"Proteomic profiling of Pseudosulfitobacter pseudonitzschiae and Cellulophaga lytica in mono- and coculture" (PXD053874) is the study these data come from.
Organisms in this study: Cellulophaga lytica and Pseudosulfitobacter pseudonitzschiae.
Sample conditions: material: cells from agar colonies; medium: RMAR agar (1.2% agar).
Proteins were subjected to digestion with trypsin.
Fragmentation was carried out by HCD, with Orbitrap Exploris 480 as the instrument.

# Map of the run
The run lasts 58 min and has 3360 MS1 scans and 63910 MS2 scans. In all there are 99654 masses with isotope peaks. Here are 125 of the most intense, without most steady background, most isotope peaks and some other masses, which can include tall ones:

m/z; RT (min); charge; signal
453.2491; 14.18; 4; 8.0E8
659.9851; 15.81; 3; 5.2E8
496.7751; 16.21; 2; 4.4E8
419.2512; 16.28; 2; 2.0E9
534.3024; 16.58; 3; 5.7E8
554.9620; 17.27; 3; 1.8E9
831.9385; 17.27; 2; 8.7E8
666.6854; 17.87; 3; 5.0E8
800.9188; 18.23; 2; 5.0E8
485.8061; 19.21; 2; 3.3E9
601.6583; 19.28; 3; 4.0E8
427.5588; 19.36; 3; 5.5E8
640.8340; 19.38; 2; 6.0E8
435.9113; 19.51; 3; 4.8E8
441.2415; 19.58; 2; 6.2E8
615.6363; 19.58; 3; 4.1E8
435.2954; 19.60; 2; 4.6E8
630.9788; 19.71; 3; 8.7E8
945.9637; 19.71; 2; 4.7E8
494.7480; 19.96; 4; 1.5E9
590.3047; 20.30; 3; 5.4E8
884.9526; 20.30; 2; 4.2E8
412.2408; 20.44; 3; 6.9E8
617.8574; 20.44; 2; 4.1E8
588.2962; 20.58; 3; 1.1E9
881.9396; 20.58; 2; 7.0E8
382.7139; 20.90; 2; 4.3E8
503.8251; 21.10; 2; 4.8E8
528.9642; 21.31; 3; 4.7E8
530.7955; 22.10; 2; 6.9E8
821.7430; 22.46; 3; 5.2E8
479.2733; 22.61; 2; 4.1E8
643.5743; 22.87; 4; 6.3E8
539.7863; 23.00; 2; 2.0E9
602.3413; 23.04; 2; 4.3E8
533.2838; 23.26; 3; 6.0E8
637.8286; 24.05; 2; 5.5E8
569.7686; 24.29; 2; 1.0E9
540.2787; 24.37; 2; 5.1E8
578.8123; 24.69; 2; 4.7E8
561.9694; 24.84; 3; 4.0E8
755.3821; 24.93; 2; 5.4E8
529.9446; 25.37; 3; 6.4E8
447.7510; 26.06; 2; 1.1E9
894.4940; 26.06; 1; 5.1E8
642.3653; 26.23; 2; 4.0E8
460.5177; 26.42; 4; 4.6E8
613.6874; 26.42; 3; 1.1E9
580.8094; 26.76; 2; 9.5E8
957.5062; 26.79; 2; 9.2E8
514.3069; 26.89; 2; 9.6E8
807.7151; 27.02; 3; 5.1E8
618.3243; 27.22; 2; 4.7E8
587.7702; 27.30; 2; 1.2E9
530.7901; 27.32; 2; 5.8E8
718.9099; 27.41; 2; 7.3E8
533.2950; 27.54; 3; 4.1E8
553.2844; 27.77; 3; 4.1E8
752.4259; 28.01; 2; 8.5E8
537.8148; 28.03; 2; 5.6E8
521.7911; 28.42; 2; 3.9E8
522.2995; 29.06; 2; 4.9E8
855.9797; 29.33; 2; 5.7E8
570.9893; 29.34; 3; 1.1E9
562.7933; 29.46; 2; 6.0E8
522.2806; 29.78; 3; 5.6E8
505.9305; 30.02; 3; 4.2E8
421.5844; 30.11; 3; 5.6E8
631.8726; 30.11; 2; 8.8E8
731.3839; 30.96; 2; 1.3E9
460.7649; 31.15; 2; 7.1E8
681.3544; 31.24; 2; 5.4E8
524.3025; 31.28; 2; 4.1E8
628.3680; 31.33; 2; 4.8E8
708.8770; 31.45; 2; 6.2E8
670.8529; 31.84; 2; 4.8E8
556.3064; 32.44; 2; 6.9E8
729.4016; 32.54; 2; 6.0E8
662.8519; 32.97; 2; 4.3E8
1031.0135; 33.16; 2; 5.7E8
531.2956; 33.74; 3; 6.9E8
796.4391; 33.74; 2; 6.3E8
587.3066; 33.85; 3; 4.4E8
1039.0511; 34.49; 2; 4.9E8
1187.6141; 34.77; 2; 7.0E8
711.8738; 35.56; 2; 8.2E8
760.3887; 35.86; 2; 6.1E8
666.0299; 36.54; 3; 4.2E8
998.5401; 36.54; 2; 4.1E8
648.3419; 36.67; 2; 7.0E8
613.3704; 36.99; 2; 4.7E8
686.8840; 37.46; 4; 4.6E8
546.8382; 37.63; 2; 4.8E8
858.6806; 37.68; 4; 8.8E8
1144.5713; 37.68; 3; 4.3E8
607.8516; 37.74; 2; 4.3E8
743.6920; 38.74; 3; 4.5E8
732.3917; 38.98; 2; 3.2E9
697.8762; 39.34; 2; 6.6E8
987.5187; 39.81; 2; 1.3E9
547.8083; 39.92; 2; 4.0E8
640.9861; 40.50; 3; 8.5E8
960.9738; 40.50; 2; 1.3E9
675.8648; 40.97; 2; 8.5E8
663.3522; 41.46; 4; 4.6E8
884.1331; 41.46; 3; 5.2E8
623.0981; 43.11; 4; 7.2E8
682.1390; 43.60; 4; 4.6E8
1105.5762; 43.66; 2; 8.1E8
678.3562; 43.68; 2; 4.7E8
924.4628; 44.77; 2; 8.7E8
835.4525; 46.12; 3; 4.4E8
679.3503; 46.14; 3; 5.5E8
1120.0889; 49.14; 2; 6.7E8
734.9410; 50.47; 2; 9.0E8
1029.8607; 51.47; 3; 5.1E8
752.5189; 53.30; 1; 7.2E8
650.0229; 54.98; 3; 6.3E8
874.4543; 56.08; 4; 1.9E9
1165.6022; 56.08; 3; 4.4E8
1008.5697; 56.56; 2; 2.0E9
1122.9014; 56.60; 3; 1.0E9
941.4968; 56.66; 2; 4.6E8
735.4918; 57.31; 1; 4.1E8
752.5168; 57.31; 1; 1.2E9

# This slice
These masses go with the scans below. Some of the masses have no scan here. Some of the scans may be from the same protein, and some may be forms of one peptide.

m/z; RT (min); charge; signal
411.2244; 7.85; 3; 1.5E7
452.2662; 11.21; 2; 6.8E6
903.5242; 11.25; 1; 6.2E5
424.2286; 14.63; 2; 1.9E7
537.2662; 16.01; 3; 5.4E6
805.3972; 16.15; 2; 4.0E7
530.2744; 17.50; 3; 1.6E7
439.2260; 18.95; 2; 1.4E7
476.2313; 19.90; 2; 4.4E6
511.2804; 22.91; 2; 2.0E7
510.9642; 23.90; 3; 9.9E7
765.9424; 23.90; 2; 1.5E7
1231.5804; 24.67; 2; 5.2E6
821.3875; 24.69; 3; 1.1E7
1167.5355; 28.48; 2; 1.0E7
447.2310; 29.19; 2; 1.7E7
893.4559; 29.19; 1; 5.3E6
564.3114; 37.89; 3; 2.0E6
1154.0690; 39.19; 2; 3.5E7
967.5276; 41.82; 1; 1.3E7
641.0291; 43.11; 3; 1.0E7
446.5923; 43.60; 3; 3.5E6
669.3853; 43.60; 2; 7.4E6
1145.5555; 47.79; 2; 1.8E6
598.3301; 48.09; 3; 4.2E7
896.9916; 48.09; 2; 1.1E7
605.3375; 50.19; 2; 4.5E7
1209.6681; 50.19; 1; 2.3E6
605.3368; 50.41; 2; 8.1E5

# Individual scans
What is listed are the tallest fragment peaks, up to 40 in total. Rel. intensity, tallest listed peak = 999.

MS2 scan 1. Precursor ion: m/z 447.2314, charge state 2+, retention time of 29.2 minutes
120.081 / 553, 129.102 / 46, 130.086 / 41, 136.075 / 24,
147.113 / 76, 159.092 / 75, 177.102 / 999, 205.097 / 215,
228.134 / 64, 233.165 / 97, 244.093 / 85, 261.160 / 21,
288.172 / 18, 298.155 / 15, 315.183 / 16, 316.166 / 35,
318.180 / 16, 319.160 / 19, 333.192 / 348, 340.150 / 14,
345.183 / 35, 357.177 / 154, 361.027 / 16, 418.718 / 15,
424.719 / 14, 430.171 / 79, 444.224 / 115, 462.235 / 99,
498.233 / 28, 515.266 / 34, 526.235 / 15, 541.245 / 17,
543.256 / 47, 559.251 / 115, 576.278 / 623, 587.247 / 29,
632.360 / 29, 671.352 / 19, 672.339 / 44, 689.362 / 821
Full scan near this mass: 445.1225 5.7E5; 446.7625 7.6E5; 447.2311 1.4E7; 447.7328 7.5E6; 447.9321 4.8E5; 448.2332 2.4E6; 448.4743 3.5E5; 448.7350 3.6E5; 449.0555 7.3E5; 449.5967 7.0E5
Peak assignments:
  147.113 y1 +K
  333.192 y2 +W
  462.235 y3 +E
  576.278 y4 +N
  689.362 y5 +I
  345.183 y5 2+
  418.718 y6 2+ +F
  205.097 b2 +GF
  318.180 b3 +I
  129.102 y1-H2O
  130.086 y1-NH3
  315.183 y2-H2O
  316.166 y2-NH3
  444.224 y3-H2O
  559.251 y4-NH3
  671.352 y5-H2O
  672.339 y5-NH3
  543.256 b5-H2O
  177.102 a2
  228.134 int(IN)
  233.165 int(FI-CO)
  244.093 int(NE)
  261.160 int(FI)
  357.177 int(INE)
  430.171 int(NEW)
  120.081 Imm-F
  159.092 Imm-W
Possible peptides:
1. GFINEWK: 99%
From: Chromosome segregation protein (Celly_2408, F0RHF9)

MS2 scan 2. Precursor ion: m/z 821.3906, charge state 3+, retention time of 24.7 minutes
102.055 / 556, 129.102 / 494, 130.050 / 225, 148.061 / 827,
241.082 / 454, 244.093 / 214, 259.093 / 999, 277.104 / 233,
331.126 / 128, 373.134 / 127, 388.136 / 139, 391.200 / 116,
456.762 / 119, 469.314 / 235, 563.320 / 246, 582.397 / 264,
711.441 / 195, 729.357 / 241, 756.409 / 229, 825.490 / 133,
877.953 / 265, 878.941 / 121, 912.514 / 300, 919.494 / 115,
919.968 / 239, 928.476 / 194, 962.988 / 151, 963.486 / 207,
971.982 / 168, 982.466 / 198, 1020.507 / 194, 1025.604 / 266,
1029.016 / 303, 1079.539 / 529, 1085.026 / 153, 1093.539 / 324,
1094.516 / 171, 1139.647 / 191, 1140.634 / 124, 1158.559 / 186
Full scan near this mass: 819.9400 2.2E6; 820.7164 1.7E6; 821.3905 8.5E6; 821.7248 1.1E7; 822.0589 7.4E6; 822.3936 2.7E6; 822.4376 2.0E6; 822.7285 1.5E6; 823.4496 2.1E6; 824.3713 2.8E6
Peak assignments:
  148.061 y1 +E
  277.104 y2 +E
  469.314 b4
  582.397 b5 +L
  711.441 b6 +E
  825.490 b7 +N
  912.514 b8 +S
  456.762 b8 2+
  1025.604 b9 +I
  1139.647 b10 +N
  756.409 b13 2+ +KED
  877.953 b15 2+ +EN
  928.476 b16 2+ +T
  971.982 b17 2+ +S
  1029.016 b18 2+ +N
  1093.539 b19 2+ +E
  130.050 y1-H2O
  259.093 y2-H2O
  388.136 y3-H2O
  919.968 b16-NH3 2+
  962.988 b17-H2O 2+
  963.486 b17-NH3 2+
  1020.507 b18-NH3 2+
  1085.026 b19-NH3 2+
  244.093 int(EN)
  331.126 int(ENS)
  373.134 int(NEE)
  102.055 Imm-E
Possible peptides:
1. KLNILENSINKEDENTSNEEE: 99%
From: Chromosome segregation protein (Celly_2408, F0RHF9)

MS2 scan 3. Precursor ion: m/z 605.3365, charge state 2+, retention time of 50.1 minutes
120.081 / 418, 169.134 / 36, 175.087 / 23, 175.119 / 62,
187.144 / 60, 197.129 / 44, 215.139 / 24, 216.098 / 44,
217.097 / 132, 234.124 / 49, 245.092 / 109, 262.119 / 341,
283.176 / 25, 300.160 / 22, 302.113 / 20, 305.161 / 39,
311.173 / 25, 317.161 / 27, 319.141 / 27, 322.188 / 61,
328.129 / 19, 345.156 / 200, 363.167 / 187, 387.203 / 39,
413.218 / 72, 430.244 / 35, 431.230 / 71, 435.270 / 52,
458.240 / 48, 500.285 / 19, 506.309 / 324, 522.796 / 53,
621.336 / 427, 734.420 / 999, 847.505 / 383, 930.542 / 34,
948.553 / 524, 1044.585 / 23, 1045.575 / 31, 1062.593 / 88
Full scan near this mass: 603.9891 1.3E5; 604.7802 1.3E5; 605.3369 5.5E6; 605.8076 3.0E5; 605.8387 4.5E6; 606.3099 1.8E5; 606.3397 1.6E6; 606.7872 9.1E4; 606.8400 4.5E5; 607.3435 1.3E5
Peak assignments:
  175.119 y1 +R
  322.188 y2 +F
  435.270 y3 +I
  506.309 y4 +A
  621.336 y5 +D
  311.173 y5 2+
  734.420 y6 +L
  847.505 y7 +I
  948.553 y8 +T
  1062.593 y9 +N
  262.119 b2 +FN
  363.167 b3 +T
  305.161 y2-NH3
  930.542 y8-H2O
  1044.585 y9-H2O
  1045.575 y9-NH3
  522.796 y9-H2O 2+
  245.092 b2-NH3
  345.156 b3-H2O
  458.240 b4-H2O
  234.124 a2
  187.144 int(TI-CO)
  197.129 int(TI-H2O)
  215.139 int(TI)
  216.098 int(NT)
  120.081 Imm-F
Possible peptides:
1. FNTILDAIFR: 99%
From: Chromosome segregation protein (Celly_2408, F0RHF9)

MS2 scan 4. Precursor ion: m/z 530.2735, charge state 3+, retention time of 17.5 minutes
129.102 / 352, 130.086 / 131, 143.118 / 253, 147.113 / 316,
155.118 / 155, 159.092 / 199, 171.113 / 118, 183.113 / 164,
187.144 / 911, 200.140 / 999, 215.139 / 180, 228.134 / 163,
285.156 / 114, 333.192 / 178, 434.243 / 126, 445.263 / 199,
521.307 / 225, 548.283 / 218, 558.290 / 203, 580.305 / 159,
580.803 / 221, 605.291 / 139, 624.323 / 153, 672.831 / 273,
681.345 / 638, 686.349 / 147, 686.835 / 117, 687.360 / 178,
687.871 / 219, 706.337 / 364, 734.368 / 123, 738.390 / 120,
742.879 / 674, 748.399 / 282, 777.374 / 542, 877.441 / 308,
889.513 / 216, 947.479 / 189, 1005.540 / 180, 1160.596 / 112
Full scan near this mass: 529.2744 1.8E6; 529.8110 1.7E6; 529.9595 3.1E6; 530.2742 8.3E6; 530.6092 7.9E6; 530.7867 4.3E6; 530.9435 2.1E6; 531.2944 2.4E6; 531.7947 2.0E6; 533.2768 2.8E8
Peak assignments:
  147.113 y1 +K
  333.192 y2 +W
  434.243 y3 +T
  548.283 y4 +N
  748.399 y6 +SL
  877.441 y7 +E
  1005.540 y8 +K
  624.323 y10 2+ +NQ
  681.345 y11 2+ +N
  228.134 b2 +NI
  129.102 y1-H2O
  130.086 y1-NH3
  558.290 y9-H2O 2+
  672.831 y11-NH3 2+
  200.140 a2
  159.092 Imm-W
Possible peptides:
1. NINNQKESLNTWK: 99%
From: Chromosome segregation protein (Celly_2408, F0RHF9)
Likely co-fragmented peptide: LGIATTAEER (2+), giving b2 171.113, y5 605.291, y6 706.337, y7 777.374, y9 947.479

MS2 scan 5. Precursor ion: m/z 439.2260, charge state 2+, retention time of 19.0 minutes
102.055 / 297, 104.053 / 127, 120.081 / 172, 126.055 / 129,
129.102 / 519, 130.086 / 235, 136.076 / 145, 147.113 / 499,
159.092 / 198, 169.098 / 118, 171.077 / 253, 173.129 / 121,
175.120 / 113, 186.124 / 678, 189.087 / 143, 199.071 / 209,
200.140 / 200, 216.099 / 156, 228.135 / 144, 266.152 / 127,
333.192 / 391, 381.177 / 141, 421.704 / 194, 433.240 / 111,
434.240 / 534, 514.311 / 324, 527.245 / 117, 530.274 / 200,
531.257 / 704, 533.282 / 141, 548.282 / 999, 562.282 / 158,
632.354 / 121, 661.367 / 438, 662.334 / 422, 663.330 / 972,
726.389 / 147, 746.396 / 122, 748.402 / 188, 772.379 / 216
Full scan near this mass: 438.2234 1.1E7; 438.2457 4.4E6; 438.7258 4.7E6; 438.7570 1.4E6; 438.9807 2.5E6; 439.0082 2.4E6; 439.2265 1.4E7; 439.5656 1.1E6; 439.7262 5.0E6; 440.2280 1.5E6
Relative to scan 4, the neutral mass is about 711.36 Da lighter. The peaks in common include that scan's y1, y2, y3, y4 and y6.
Peak assignments:
  147.113 y1 +K
  333.192 y2 +W
  434.240 y3 +T
  548.282 y4 +N
  661.367 y5 +L
  748.402 y6 +S
  129.102 y1-H2O
  130.086 y1-NH3
  530.274 y4-H2O
  531.257 y4-NH3
  199.071 b2-H2O
  527.245 b5-H2O
  102.055 a1
  189.087 a2
  200.140 int(LN-CO)
  216.099 int(NT)
  228.135 int(LN)
  159.092 Imm-W
Possible peptides:
1. ESLNTWK: 99%
From: Chromosome segregation protein (Celly_2408, F0RHF9)

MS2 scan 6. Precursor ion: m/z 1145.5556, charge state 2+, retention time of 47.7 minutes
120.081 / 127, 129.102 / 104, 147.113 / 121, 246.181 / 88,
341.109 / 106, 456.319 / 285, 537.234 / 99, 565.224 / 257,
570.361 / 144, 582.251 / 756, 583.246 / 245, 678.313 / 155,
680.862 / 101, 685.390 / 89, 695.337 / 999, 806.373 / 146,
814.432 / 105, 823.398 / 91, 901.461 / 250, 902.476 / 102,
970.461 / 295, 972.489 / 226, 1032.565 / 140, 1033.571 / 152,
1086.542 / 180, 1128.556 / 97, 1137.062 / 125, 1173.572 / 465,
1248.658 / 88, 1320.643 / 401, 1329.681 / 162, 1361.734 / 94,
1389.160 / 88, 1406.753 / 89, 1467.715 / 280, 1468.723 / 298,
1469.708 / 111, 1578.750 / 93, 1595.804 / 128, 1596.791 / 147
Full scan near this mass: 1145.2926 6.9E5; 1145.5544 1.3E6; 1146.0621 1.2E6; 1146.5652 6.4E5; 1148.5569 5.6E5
Peak assignments:
  147.113 y1 +K
  246.181 y2 +V
  456.319 y4 +PL
  570.361 y5 +N
  685.390 y6 +D
  814.432 y7 +E
  901.461 y8 +S
  972.489 y9 +A
  1086.542 y10 +N
  1173.572 y11 +S
  1320.643 y12 +F
  1467.715 y13 +F
  582.251 b5
  695.337 b6 +L
  823.398 b7 +Q
  970.461 b8 +F
  129.102 y1-H2O
  1578.750 y14-NH3
  565.224 b5-NH3
  678.313 b6-NH3
  806.373 b7-NH3
  120.081 Imm-F
  1468.723 y13 iso1
Possible peptides:
1. [-17.0265]-QLENNLQFFSNASEDNPLVK: 99%
From: Chromosome segregation protein (Celly_2408, F0RHF9)

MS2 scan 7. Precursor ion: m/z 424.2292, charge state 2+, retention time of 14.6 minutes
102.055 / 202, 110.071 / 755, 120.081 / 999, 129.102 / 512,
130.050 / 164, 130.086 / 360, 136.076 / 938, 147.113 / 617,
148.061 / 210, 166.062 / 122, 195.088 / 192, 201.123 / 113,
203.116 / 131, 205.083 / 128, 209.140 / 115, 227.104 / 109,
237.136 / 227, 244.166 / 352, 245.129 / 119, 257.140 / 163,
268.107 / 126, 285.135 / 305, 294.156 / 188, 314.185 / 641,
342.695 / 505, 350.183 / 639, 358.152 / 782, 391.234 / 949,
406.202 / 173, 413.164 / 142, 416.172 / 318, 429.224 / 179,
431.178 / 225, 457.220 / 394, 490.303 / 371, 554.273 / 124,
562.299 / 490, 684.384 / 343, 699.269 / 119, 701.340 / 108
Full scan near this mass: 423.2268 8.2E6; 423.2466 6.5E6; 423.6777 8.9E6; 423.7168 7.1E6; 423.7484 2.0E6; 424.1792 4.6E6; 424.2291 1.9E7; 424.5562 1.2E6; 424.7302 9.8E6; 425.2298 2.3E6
Peak assignments:
  147.113 y1 +K
  391.234 y3 +PF
  490.303 y4 +V
  314.185 y5 2+ +H
  684.384 y6 +G
  342.695 y6 2+
  358.152 b3 +YGH
  457.220 b4 +V
  554.273 b5 +P
  701.340 b6 +F
  129.102 y1-H2O
  130.086 y1-NH3
  429.224 a4
  195.088 int(GH)
  209.140 int(HV-CO)
  237.136 int(HV)
  245.129 int(PF)
  294.156 int(GHV)
  110.071 Imm-H
  120.081 Imm-F
  136.076 Imm-Y
Possible peptides:
1. YGHVPFK: 99%
From: Chromosome segregation protein (Celly_2408, F0RHF9)

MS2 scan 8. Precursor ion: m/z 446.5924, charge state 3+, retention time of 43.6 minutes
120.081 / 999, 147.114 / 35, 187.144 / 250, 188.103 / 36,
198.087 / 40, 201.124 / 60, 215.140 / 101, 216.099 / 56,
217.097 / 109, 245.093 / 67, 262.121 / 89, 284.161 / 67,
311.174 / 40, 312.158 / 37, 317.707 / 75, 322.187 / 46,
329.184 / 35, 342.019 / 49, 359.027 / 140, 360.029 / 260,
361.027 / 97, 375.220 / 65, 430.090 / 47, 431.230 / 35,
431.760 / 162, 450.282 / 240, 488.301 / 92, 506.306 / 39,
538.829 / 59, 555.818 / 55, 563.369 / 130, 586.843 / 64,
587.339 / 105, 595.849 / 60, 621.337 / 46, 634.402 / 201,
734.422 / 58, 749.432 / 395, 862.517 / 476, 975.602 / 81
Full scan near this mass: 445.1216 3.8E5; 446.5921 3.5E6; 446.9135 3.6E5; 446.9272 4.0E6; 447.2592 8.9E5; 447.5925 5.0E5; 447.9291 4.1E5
Against scan 3, the neutral mass is about 128.10 Da heavier. Recurring here: scan 3's b2. Shifted by that mass, divided by the ion's charge: that scan's y2 to 450.282 (y3 here), y3 to 563.369 (y4 here), y4 to 634.402 (y5 here), y5 to 749.432 (y6 here), y5 2+ to 375.220 (y6 2+ here).
Peak assignments:
  147.114 y1 +K
  450.282 y3 +FR
  563.369 y4 +I
  634.402 y5 +A
  317.707 y5 2+
  749.432 y6 +D
  375.220 y6 2+
  862.517 y7 +L
  431.760 y7 2+
  975.602 y8 +I
  488.301 y8 2+
  538.829 y9 2+ +T
  595.849 y10 2+ +N
  262.121 b2 +FN
  586.843 y10-H2O 2+
  587.339 y10-NH3 2+
  245.093 b2-NH3
  187.144 int(TI-CO)
  188.103 int(NT-CO)
  198.087 int(NT-H2O)
  215.140 int(TI)
  216.099 int(NT)
  311.174 int(NTI-H2O)
  329.184 int(NTI)
  120.081 Imm-F
Possible peptides:
1. FNTILDAIFRK: 99%
From: Chromosome segregation protein (Celly_2408, F0RHF9)

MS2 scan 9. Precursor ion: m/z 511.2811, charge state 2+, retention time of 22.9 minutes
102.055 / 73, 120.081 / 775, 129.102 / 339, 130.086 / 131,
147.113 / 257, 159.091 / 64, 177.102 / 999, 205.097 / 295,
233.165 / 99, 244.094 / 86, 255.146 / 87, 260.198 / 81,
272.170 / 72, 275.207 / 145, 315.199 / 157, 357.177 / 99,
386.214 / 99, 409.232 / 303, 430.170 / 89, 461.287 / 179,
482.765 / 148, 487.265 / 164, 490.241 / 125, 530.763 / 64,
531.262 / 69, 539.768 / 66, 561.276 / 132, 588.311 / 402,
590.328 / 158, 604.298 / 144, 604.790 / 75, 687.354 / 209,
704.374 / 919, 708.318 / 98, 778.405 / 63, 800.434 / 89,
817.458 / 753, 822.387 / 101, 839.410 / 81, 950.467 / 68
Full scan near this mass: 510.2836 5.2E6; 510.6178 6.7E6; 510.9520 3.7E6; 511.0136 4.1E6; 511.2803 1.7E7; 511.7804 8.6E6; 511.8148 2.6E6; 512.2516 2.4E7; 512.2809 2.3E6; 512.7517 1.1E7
Relative to scan 1, the neutral mass is about 128.10 Da heavier. Shared peaks include that scan's b2 and y1. Shifted by that mass, divided by the ion's charge: that scan's y2 to 461.287 (y3 here), y3 to 590.328 (y4 here), y4 to 704.374 (y5 here), y5 to 817.458 (y6 here), y5 2+ to 409.232 (y6 2+ here).
Peak assignments:
  147.113 y1 +K
  275.207 y2 +K
  461.287 y3 +W
  590.328 y4 +E
  704.374 y5 +N
  817.458 y6 +I
  409.232 y6 2+
  482.765 y7 2+ +F
  205.097 b2 +GF
  129.102 y1-H2O
  130.086 y1-NH3
  800.434 y6-NH3
  177.102 a2
  244.094 int(NE)
  357.177 int(INE)
  430.170 int(NEW)
  102.055 Imm-E
  120.081 Imm-F
  159.091 Imm-W
Possible peptides:
1. GFINEWKK: 90%
From: Chromosome segregation protein (Celly_2408, F0RHF9)

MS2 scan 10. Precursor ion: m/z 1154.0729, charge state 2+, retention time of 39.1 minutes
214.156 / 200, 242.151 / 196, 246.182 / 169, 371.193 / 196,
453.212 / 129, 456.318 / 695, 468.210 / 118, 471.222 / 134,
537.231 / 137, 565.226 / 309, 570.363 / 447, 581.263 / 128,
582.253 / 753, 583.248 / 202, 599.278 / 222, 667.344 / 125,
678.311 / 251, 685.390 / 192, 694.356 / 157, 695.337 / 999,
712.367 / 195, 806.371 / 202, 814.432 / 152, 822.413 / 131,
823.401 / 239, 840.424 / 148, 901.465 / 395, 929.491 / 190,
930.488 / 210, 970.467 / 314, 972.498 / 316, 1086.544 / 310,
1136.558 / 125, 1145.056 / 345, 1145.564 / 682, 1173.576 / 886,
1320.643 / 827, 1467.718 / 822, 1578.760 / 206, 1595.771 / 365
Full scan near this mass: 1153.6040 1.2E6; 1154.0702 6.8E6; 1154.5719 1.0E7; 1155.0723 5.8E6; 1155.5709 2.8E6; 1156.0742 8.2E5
Against scan 6, the neutral mass is about 17.03 Da heavier. Recurring here: scan 6's y6, y7, y8, y9, y10, y11, y12 and y13. Moved by the same mass: that scan's b5 to 599.278, b6 to 712.367, b7 to 840.424.
Peak assignments:
  246.182 y2 +VK
  456.318 y4 +PL
  570.363 y5 +N
  685.390 y6 +D
  814.432 y7 +E
  901.465 y8 +S
  972.498 y9 +A
  1086.544 y10 +N
  1173.576 y11 +S
  1320.643 y12 +F
  1467.718 y13 +F
  1595.771 y14 +Q
  242.151 b2 +QL
  371.193 b3 +E
  599.278 b5 +NN
  712.367 b6 +L
  840.424 b7 +Q
  1578.760 y14-NH3
  468.210 b4-NH3
  581.263 b5-H2O
  582.253 b5-NH3
  694.356 b6-H2O
  695.337 b6-NH3
  822.413 b7-H2O
  823.401 b7-NH3
  970.467 b8-NH3
  214.156 a2
  1145.056 precursor-H2O 2+
  1145.564 precursor-NH3 2+
  471.222 int(LENN)
Possible peptides:
1. QLENNLQFFSNASEDNPLVK: 99%
From: Chromosome segregation protein (Celly_2408, F0RHF9)

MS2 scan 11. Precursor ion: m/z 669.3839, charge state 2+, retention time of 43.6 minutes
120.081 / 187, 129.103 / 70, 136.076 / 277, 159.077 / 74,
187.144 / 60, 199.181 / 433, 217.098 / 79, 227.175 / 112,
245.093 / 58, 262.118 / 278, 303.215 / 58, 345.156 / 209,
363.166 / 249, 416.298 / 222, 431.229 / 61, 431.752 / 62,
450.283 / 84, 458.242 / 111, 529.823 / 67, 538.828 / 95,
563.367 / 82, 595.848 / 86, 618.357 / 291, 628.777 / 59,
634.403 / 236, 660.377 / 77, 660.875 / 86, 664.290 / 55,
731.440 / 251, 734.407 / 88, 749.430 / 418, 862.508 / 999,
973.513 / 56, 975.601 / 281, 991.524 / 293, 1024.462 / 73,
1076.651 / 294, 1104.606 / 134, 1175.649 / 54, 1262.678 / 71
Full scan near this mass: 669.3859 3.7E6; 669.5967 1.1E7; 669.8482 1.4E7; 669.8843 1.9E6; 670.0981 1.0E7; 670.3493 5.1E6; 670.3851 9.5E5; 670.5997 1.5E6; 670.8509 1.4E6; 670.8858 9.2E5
The same neutral mass as scan 8, at another charge and at about the same time. Shared peaks include that scan's y3, y4, y5, y6, y7, y8, y9 2+ and y10 2+.
Peak assignments:
  303.215 y2 +RK
  450.283 y3 +F
  563.367 y4 +I
  634.403 y5 +A
  749.430 y6 +D
  862.508 y7 +L
  975.601 y8 +I
  1076.651 y9 +T
  538.828 y9 2+
  595.848 y10 2+ +N
  262.118 b2 +FN
  363.166 b3 +T
  129.103 y1-H2O
  529.823 y9-H2O 2+
  245.093 b2-NH3
  345.156 b3-H2O
  458.242 b4-H2O
  660.377 precursor-H2O 2+
  660.875 precursor-NH3 2+
  199.181 int(IL-CO)
  227.175 int(IL)
  120.081 Imm-F
Possible peptides:
1. FNTILDAIFRK: 99%
From: Chromosome segregation protein (Celly_2408, F0RHF9)

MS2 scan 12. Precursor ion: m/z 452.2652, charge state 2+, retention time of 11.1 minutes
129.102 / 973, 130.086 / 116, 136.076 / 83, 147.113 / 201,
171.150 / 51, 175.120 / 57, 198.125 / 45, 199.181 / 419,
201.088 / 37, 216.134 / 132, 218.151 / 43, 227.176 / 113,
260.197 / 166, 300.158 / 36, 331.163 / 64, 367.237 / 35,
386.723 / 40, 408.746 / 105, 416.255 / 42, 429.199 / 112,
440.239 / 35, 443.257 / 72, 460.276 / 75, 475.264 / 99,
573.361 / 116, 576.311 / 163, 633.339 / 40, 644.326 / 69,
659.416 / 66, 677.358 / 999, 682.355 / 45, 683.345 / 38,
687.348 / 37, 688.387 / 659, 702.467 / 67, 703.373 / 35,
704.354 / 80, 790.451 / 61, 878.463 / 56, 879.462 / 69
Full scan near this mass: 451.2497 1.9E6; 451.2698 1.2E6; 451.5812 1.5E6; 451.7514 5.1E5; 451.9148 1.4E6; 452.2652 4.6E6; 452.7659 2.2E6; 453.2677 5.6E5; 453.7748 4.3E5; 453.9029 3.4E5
Peak assignments:
  147.113 y1 +K
  260.197 y2 +I
  460.276 y4 +AE
  573.361 y5 +L
  688.387 y6 +D
  408.746 y7 2+ +K
  216.134 b2 +SK
  331.163 b3 +D
  644.326 b6 +LAE
  129.102 y1-H2O
  130.086 y1-NH3
  198.125 b2-H2O
  443.257 precursor-H2O 2+
  300.158 int(DLA)
  429.199 int(DLAE)
Possible peptides:
1. SKDLAEIK: 90%
From: Chromosome segregation protein (Celly_2408, F0RHF9)

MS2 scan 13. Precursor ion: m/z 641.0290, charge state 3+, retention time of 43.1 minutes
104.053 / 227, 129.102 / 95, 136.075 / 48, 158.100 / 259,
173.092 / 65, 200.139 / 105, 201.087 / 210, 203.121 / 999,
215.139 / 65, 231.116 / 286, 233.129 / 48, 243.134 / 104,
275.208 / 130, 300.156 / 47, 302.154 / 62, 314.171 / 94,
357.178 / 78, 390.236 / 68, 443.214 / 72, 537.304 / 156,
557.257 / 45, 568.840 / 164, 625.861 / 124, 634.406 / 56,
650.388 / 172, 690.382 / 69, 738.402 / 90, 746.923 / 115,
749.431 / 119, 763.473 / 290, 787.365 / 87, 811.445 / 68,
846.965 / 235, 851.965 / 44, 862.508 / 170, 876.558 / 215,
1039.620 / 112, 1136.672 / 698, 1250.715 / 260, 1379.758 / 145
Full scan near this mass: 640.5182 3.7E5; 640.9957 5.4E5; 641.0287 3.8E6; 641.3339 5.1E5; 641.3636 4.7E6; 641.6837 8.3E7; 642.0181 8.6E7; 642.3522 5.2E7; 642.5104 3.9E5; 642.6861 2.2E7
Relative to scan 8, this peptide measures about 583.31 Da heavier. Shared peaks include scan 8's y5, y6 and y7.
Peak assignments:
  634.406 y5
  749.431 y6 +D
  862.508 y7 +L
  129.102 y1-H2O
  200.139 a2
Possible peptides:
1. NINNKFNTILDAIFRK: 60%
From: Chromosome segregation protein (Celly_2408, F0RHF9), if the peptide is right
Likely co-fragmented peptide: MVAELENPYILLFDKK (3+), giving b2 231.116, y2 275.208, b3 302.154, y3 390.236, y4 537.304, y5 650.388, y6 763.473, b7 787.365, y7 876.558, y8 1039.620, y9 1136.672, y10 1250.715, y11 1379.758

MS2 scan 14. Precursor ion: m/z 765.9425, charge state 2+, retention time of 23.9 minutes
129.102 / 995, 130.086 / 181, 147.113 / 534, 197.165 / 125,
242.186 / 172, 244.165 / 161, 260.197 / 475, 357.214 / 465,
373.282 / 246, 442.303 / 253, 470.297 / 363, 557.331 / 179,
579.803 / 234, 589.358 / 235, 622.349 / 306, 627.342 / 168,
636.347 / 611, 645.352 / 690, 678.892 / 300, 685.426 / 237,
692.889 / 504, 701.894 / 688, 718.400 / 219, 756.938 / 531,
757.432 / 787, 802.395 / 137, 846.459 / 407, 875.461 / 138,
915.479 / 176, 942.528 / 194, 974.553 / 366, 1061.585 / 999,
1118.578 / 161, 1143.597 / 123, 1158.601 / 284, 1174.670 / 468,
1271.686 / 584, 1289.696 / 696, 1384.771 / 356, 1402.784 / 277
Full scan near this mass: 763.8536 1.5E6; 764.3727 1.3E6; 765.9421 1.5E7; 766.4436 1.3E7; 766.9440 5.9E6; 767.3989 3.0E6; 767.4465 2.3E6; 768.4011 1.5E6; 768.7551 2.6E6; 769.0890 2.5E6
Peak assignments:
  147.113 y1 +K
  260.197 y2 +L
  373.282 y3 +L
  589.358 y5 +SE
  718.400 y6 +E
  846.459 y7 +Q
  974.553 y8 +K
  1061.585 y9 +S
  1174.670 y10 +I
  1289.696 y11 +D
  645.352 y11 2+
  1402.784 y12 +L
  701.894 y12 2+
  242.186 b2 +KL
  357.214 b3 +D
  470.297 b4 +I
  557.331 b5 +S
  685.426 b6 +K
  942.528 b8 +QE
  1158.601 b10 +SE
  579.803 b10 2+
  1271.686 b11 +L
  636.347 b11 2+
  1384.771 b12 +L
  692.889 b12 2+
  129.102 y1-H2O
  130.086 y1-NH3
  627.342 b11-H2O 2+
  442.303 a4
  756.938 precursor-H2O 2+
  757.432 precursor-NH3 2+
Possible peptides:
1. KLDISKQESELLK: 99%
From: Chromosome segregation protein (Celly_2408, F0RHF9)

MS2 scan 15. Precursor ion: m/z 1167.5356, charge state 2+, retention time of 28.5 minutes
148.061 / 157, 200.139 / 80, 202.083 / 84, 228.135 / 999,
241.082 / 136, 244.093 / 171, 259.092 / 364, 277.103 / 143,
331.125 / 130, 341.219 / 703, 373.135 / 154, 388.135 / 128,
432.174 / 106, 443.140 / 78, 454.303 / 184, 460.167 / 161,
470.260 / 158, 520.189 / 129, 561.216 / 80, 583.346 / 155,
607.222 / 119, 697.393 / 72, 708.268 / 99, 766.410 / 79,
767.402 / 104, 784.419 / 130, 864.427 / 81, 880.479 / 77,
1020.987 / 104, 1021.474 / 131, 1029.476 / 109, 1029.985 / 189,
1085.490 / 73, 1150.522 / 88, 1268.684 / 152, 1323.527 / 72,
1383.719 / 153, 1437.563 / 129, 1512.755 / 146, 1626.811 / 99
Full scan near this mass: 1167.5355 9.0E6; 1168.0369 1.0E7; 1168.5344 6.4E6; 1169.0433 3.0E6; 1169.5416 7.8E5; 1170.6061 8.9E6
Against scan 2, this peptide measures about 128.09 Da lighter. The peaks in common include that scan's y1 and y2. Moved by the same mass: scan 2's b4 to 341.219 (b3 here), b5 to 454.303 (b4 here), b6 to 583.346 (b5 here), b7 to 697.393 (b6 here), b8 to 784.419 (b7 here).
Peak assignments:
  148.061 y1 +E
  277.103 y2 +E
  520.189 y4 +NE
  607.222 y5 +S
  708.268 y6 +T
  1323.527 y11
  1437.563 y12 +N
  228.135 b2 +LN
  341.219 b3 +I
  454.303 b4 +L
  583.346 b5 +E
  697.393 b6 +N
  784.419 b7 +S
  1268.684 b11
  1383.719 b12 +D
  1512.755 b13 +E
  1626.811 b14 +N
  864.427 b15 2+ +T
  259.092 y2-H2O
  388.135 y3-H2O
  766.410 b7-H2O
  767.402 b7-NH3
  880.479 b8-NH3
  1085.490 b19-NH3 2+
  200.139 a2
  202.083 int(NS)
  244.093 int(EN)
  331.125 int(ENS)
  373.135 int(NEE)
  432.174 int(ENTS)
  460.167 int(DENT)
  470.260 int(NILE)
Possible peptides:
1. LNILENSINKEDENTSNEEE: 99%
From: Chromosome segregation protein (Celly_2408, F0RHF9)

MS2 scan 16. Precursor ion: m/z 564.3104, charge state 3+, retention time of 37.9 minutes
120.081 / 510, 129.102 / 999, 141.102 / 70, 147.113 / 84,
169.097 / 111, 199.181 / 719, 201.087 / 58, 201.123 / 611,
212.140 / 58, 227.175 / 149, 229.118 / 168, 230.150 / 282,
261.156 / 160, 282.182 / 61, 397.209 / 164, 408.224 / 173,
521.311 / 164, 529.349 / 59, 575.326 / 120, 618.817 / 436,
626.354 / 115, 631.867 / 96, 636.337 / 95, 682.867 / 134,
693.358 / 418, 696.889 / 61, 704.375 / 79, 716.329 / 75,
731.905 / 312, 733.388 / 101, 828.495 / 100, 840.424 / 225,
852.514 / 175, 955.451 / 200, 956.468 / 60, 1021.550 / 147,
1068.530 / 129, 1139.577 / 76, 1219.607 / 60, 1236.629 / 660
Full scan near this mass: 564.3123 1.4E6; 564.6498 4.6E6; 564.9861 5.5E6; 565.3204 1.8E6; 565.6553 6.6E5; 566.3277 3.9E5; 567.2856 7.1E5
Peak assignments:
  147.113 y1 +K
  704.375 y5
  1021.550 y8 +GFI
  575.326 y9 2+ +K
  631.867 y10 2+ +I
  731.905 y12 2+ +AE
  229.118 b2 +DL
  129.102 y1-H2O
  201.123 a2
  120.081 Imm-F
Possible peptides:
1. DLAEIKGFINEWKK: 90%
From: Chromosome segregation protein (Celly_2408, F0RHF9)

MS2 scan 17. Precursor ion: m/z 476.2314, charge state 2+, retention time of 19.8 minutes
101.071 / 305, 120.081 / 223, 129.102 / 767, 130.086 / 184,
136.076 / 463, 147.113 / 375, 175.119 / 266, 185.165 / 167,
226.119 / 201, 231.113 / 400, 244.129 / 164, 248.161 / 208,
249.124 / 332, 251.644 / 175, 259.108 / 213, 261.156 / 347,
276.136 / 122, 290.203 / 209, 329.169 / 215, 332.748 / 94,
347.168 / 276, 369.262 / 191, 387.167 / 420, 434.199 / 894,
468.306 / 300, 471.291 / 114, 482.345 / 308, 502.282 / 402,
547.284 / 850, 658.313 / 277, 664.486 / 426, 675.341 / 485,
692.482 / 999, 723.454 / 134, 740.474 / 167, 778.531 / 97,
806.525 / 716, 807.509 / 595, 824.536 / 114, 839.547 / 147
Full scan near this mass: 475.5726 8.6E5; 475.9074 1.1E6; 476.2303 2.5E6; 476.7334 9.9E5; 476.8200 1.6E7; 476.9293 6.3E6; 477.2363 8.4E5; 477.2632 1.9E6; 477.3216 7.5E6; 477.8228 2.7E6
Peak assignments:
  175.119 y1 +R
  347.168 y3 +GD
  434.199 y4 +S
  547.284 y5 +L
  675.341 y6 +Q
  658.313 y6-NH3
  329.169 y6-H2O 2+
  259.108 b2-H2O
  387.167 b3-H2O
  249.124 a2
  101.071 Imm-Q
  120.081 Imm-F
Possible peptides:
1. EFQLSGDR: 98%
From: Chromosome segregation protein (Celly_2408, F0RHF9)

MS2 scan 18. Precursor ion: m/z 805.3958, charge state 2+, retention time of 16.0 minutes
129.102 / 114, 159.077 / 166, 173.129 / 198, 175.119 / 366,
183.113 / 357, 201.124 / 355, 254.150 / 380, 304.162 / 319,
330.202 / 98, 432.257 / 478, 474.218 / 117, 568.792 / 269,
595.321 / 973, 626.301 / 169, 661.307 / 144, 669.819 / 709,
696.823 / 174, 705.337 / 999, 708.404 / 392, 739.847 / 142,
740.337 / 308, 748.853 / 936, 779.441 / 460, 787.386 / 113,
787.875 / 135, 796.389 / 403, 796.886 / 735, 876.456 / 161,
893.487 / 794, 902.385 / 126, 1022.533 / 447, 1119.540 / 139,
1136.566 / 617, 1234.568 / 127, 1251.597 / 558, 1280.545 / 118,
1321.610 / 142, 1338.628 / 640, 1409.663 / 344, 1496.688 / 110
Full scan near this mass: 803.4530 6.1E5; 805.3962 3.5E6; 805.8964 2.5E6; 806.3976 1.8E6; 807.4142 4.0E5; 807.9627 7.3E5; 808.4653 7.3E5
Peak assignments:
  175.119 y1 +R
  304.162 y2 +E
  432.257 y3 +K
  595.321 y4 +Y
  708.404 y5 +I
  779.441 y6 +A
  893.487 y7 +N
  1022.533 y8 +E
  1136.566 y9 +N
  568.792 y9 2+
  1251.597 y10 +D
  626.301 y10 2+
  1338.628 y11 +S
  669.819 y11 2+
  1409.663 y12 +A
  705.337 y12 2+
  1496.688 y13 +S
  748.853 y13 2+
  201.124 b2 +LS
  474.218 b5 +ASD
  902.385 b9
  876.456 y7-NH3
  1119.540 y9-NH3
  1234.568 y10-NH3
  1321.610 y11-NH3
  661.307 y11-NH3 2+
  696.823 y12-NH3 2+
  739.847 y13-H2O 2+
  740.337 y13-NH3 2+
  183.113 b2-H2O
  254.150 b3-H2O
  173.129 a2
  796.389 precursor-H2O 2+
  796.886 precursor-NH3 2+
  159.077 int(SA)
Possible peptides:
1. LSASDNENAIYKER: 99%
From: Chromosome segregation protein (Celly_2408, F0RHF9)

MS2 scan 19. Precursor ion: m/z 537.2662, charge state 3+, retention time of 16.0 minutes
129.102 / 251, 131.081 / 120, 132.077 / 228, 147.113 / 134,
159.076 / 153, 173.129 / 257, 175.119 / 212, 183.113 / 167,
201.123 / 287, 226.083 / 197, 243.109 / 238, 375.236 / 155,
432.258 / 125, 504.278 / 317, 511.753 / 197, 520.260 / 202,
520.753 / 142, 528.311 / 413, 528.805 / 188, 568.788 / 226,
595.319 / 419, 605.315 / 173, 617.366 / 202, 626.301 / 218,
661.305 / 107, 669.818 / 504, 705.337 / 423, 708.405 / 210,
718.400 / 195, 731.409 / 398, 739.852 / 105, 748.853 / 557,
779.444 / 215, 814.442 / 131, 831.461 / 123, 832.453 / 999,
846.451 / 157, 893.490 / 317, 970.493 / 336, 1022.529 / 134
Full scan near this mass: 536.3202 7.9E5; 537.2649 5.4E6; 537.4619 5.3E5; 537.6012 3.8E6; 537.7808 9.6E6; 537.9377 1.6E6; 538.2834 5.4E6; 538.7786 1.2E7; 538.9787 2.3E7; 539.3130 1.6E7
Same neutral mass as scan 18, at another charge and at about the same time. Recurring here: scan 18's y6, y7, y8, y9 2+, y10 2+, y11 2+, y12 2+ and y13 2+.
Peak assignments:
  175.119 y1 +R
  432.258 y3 +KE
  595.319 y4 +Y
  708.405 y5 +I
  779.444 y6 +A
  893.490 y7 +N
  1022.529 y8 +E
  568.788 y9 2+ +N
  626.301 y10 2+ +D
  669.818 y11 2+ +S
  705.337 y12 2+ +A
  748.853 y13 2+ +S
  201.123 b2 +LS
  661.305 y11-NH3 2+
  739.852 y13-H2O 2+
  183.113 b2-H2O
  173.129 a2
  131.081 int(SA-CO)
  159.076 int(SA)
Possible peptides:
1. LSASDNENAIYKER: 99%
From: Chromosome segregation protein (Celly_2408, F0RHF9)
Likely co-fragmented peptide: NQTNIESIR (2+), giving b2 243.109, y3 375.236, y4 504.278, y5 617.366, y6 731.409, y7 832.453

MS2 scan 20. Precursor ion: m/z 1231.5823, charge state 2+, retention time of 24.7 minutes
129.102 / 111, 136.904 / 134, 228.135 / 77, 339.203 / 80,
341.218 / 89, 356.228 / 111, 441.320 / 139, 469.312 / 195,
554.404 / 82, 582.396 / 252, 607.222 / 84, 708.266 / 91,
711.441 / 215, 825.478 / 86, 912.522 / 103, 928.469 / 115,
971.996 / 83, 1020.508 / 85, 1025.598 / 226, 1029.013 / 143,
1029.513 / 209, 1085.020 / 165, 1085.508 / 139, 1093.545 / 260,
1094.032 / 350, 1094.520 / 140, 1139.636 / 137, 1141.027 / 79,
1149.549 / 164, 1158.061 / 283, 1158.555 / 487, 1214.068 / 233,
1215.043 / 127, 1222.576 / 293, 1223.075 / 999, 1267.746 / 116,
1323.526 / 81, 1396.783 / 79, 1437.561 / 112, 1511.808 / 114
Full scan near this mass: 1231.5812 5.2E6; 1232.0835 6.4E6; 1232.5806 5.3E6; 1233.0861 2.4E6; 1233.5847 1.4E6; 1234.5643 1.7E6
Same neutral mass as scan 2, at another charge and at about the same time. Shared peaks include that scan's b7, b8, b9, b10, b16 2+, b17 2+, b18 2+ and b19 2+.
Peak assignments:
  607.222 y5
  708.266 y6 +T
  1323.526 y11
  1437.561 y12 +N
  356.228 b3 +KLN
  469.312 b4 +I
  582.396 b5 +L
  711.441 b6 +E
  825.478 b7 +N
  912.522 b8 +S
  1025.598 b9 +I
  1139.636 b10 +N
  1267.746 b11 +K
  1396.783 b12 +E
  1511.808 b13 +D
  928.469 b16 2+ +ENT
  971.996 b17 2+ +S
  1029.013 b18 2+ +N
  1093.545 b19 2+ +E
  1158.061 b20 2+ +E
  339.203 b3-NH3
  1020.508 b18-NH3 2+
  1085.020 b19-NH3 2+
  1149.549 b20-NH3 2+
  441.320 a4
  554.404 a5
  1222.576 precursor-H2O 2+
  1223.075 precursor-NH3 2+
  228.135 int(LN)
  341.218 int(LNI)
  1029.513 b18 2+ iso1
  1158.555 b20 2+ iso1
Possible peptides:
1. KLNILENSINKEDENTSNEEE: 99%
From: Chromosome segregation protein (Celly_2408, F0RHF9)

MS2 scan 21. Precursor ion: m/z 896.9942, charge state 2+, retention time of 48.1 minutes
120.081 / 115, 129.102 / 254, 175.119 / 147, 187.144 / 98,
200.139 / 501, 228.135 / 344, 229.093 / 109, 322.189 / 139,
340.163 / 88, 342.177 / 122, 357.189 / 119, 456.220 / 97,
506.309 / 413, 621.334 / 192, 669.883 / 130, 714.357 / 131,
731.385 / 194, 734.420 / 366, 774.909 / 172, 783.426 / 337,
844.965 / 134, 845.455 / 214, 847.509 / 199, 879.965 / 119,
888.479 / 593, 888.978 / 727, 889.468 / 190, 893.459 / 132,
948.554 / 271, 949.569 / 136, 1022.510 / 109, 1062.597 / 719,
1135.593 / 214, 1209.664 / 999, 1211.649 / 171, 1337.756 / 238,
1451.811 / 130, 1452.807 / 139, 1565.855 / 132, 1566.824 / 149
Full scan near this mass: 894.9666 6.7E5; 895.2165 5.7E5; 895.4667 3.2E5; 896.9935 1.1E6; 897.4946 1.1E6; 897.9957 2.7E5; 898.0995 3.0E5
Compared with scan 3, the neutral mass is about 583.32 Da heavier. Shared peaks include scan 3's y1, y2, y4, y5, y6, y7, y8 and y9.
Peak assignments:
  175.119 y1 +R
  322.189 y2 +F
  506.309 y4 +AI
  621.334 y5 +D
  734.420 y6 +L
  847.509 y7 +I
  948.554 y8 +T
  1062.597 y9 +N
  1209.664 y10 +F
  1337.756 y11 +K
  1451.811 y12 +N
  1565.855 y13 +N
  783.426 y13 2+
  228.135 b2 +NI
  342.177 b3 +N
  456.220 b4 +N
  731.385 b6 +KF
  774.909 y13-NH3 2+
  714.357 b6-NH3
  200.139 a2
  888.479 precursor-NH3 2+
  229.093 int(NN)
  357.189 int(NNK)
  120.081 Imm-F
  888.978 precursor-NH3 2+ iso1
  1452.807 y12 iso1
Possible peptides:
1. NINNKFNTILDAIFR: 99%
From: Chromosome segregation protein (Celly_2408, F0RHF9)

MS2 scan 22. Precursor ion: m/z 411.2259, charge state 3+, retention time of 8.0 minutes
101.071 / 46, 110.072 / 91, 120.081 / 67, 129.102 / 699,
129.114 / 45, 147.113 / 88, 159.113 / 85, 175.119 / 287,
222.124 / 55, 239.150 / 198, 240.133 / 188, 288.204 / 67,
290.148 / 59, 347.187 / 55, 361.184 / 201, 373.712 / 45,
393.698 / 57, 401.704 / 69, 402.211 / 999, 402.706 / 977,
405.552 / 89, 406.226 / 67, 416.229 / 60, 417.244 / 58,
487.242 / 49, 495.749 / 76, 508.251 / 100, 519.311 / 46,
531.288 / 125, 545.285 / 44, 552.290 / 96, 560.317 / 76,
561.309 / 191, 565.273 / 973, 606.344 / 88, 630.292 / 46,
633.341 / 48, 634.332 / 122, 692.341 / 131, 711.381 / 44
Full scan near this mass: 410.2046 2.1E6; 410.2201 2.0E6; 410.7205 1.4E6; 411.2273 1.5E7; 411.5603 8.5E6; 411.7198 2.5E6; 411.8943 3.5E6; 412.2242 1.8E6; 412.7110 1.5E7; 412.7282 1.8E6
Peak assignments:
  175.119 y1 +R
  288.204 y2 +I
  417.244 y3 +E
  531.288 y4 +N
  373.712 y6 2+ +SK
  495.749 y8 2+ +DE
  552.290 y9 2+ +I
  405.552 precursor-NH3 3+
  129.114 Imm-R
Possible peptides:
1. KIDESKNEIR: 90%
From: Chromosome segregation protein (Celly_2408, F0RHF9)

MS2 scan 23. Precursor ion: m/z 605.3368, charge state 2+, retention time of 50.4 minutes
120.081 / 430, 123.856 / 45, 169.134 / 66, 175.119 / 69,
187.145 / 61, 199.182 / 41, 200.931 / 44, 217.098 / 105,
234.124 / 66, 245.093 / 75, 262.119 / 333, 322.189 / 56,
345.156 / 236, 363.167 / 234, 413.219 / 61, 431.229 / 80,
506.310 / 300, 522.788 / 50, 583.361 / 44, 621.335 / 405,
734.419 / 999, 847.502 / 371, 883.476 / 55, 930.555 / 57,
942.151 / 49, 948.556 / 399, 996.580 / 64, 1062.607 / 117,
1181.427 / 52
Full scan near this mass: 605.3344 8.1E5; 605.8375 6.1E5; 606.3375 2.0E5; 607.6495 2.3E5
Same precursor as scan 3 and at about the same time. Recurring here: that scan's y1, y2, y4, y5, y6, y7, y8 and y9.
Peak assignments:
  175.119 y1 +R
  322.189 y2 +F
  506.310 y4 +AI
  621.335 y5 +D
  734.419 y6 +L
  847.502 y7 +I
  948.556 y8 +T
  1062.607 y9 +N
  262.119 b2 +FN
  363.167 b3 +T
  930.555 y8-H2O
  522.788 y9-H2O 2+
  245.093 b2-NH3
  345.156 b3-H2O
  234.124 a2
  120.081 Imm-F
Possible peptides:
1. FNTILDAIFR: 99%
From: Chromosome segregation protein (Celly_2408, F0RHF9)

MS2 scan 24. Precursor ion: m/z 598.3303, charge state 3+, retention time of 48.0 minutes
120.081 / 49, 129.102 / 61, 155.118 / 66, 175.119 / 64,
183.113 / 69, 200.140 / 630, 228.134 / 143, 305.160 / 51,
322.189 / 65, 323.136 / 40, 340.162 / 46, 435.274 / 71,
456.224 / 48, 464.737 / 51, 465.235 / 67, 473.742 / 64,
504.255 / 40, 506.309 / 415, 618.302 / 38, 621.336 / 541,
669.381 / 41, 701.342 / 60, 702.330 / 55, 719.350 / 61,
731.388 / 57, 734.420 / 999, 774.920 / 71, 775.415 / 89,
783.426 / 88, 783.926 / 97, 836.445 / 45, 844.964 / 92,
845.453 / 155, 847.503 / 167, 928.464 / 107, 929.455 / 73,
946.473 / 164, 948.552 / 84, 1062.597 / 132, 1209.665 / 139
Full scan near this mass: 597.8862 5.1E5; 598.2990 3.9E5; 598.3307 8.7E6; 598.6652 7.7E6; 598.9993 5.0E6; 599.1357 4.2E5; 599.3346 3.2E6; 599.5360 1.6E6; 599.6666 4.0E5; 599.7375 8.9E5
Same neutral mass as scan 21, in a different charge state and at about the same time. Shared peaks include scan 21's y4, y5, y6, y7, y8, y9, y10 and y13 2+.
Peak assignments:
  175.119 y1 +R
  322.189 y2 +F
  435.274 y3 +I
  506.309 y4 +A
  621.336 y5 +D
  734.420 y6 +L
  847.503 y7 +I
  948.552 y8 +T
  1062.597 y9 +N
  1209.665 y10 +F
  669.381 y11 2+ +K
  783.426 y13 2+ +NN
  228.134 b2 +NI
  456.224 b4 +NN
  731.388 b6 +KF
  946.473 b8 +NT
  473.742 b8 2+
  305.160 y2-NH3
  774.920 y13-NH3 2+
  928.464 b8-H2O
  929.455 b8-NH3
  464.737 b8-H2O 2+
  200.140 a2
  504.255 int(NNKF)
  120.081 Imm-F
  775.415 y13-NH3 2+ iso1
  783.926 y13 2+ iso1
Possible peptides:
1. NINNKFNTILDAIFR: 99%
From: Chromosome segregation protein (Celly_2408, F0RHF9)

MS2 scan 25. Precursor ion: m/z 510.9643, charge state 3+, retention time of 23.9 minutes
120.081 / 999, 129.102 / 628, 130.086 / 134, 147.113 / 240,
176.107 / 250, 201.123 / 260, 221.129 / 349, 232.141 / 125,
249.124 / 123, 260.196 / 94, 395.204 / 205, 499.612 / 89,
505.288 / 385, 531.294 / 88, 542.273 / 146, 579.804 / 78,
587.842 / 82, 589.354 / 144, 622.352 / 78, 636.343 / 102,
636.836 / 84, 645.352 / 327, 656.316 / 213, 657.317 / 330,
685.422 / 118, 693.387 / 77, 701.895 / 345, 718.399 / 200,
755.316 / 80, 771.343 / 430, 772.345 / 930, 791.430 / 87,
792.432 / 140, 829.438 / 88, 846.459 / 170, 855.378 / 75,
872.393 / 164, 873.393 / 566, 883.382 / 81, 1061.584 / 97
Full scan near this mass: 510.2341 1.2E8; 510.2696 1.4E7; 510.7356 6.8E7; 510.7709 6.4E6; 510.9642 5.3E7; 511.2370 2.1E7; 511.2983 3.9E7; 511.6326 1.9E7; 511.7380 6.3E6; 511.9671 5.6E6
Same neutral mass as scan 14, at another charge and at about the same time. The peaks in common include scan 14's y1, y2, y5, y6, y7, y9, y11 2+ and y12 2+.
Peak assignments:
  147.113 y1 +K
  260.196 y2 +L
  589.354 y5 +SEL
  718.399 y6 +E
  846.459 y7 +Q
  1061.584 y9 +SK
  531.294 y9 2+
  587.842 y10 2+ +I
  645.352 y11 2+ +D
  701.895 y12 2+ +L
  685.422 b6
  579.804 b10 2+
  636.343 b11 2+ +L
  129.102 y1-H2O
  130.086 y1-NH3
  829.438 y7-NH3
  636.836 y11-NH3 2+
  693.387 y12-NH3 2+
  505.288 precursor-NH3 3+
Possible peptides:
1. KLDISKQESELLK: 99%
From: Chromosome segregation protein (Celly_2408, F0RHF9)
Likely co-fragmented peptide: FTDNFYGR (2+), giving y2 232.141, b2 249.124, y3 395.204, y4 542.273, y5 656.316, y6 771.343, y7 872.393

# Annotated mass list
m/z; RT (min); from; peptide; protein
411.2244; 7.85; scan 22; KIDESKNEIR; Chromosome segregation protein (F0RHF9)
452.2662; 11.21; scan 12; SKDLAEIK; Chromosome segregation protein (F0RHF9)
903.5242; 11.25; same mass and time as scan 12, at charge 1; SKDLAEIK; Chromosome segregation protein (F0RHF9)
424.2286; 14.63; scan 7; YGHVPFK; Chromosome segregation protein (F0RHF9)
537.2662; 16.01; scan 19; LSASDNENAIYKER; Chromosome segregation protein (F0RHF9)
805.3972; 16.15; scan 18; LSASDNENAIYKER; Chromosome segregation protein (F0RHF9)
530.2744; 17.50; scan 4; NINNQKESLNTWK; Chromosome segregation protein (F0RHF9)
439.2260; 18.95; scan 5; ESLNTWK; Chromosome segregation protein (F0RHF9)
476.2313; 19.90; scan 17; EFQLSGDR; Chromosome segregation protein (F0RHF9)
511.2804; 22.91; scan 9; GFINEWKK; Chromosome segregation protein (F0RHF9)
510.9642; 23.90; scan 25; KLDISKQESELLK; Chromosome segregation protein (F0RHF9)
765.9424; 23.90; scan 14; KLDISKQESELLK; Chromosome segregation protein (F0RHF9)
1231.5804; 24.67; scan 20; KLNILENSINKEDENTSNEEE; Chromosome segregation protein (F0RHF9)
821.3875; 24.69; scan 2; KLNILENSINKEDENTSNEEE; Chromosome segregation protein (F0RHF9)
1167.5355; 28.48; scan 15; LNILENSINKEDENTSNEEE; Chromosome segregation protein (F0RHF9)
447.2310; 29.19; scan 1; GFINEWK; Chromosome segregation protein (F0RHF9)
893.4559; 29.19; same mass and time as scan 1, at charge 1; GFINEWK; Chromosome segregation protein (F0RHF9)
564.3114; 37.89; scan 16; DLAEIKGFINEWKK; Chromosome segregation protein (F0RHF9)
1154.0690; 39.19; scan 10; QLENNLQFFSNASEDNPLVK; Chromosome segregation protein (F0RHF9)
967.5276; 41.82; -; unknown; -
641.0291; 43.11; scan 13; NINNKFNTILDAIFRK (uncertain); Chromosome segregation protein (F0RHF9), if the peptide is right
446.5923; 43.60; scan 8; FNTILDAIFRK; Chromosome segregation protein (F0RHF9)
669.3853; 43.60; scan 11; FNTILDAIFRK; Chromosome segregation protein (F0RHF9)
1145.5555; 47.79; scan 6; [-17.0265]-QLENNLQFFSNASEDNPLVK; Chromosome segregation protein (F0RHF9)
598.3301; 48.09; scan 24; NINNKFNTILDAIFR; Chromosome segregation protein (F0RHF9)
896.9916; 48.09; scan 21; NINNKFNTILDAIFR; Chromosome segregation protein (F0RHF9)
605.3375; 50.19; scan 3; FNTILDAIFR; Chromosome segregation protein (F0RHF9)
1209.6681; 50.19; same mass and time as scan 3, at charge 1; FNTILDAIFR; Chromosome segregation protein (F0RHF9)
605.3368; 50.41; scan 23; FNTILDAIFR; Chromosome segregation protein (F0RHF9)

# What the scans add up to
- Scans 1, 2, 3, 4, 5, 6, 7, 8, 9, 10, 11, 12, 14, 15, 16, 17, 18, 19, 20, 21, 22, 23, 24 and 25: 17 peptides of Chromosome segregation protein (Celly_2408, F0RHF9). These scans cover residues 524-554, 557-584, 592-605, 611-640, 645-657 and 662-682 of its 682 residues. Scan 13 may belong here too.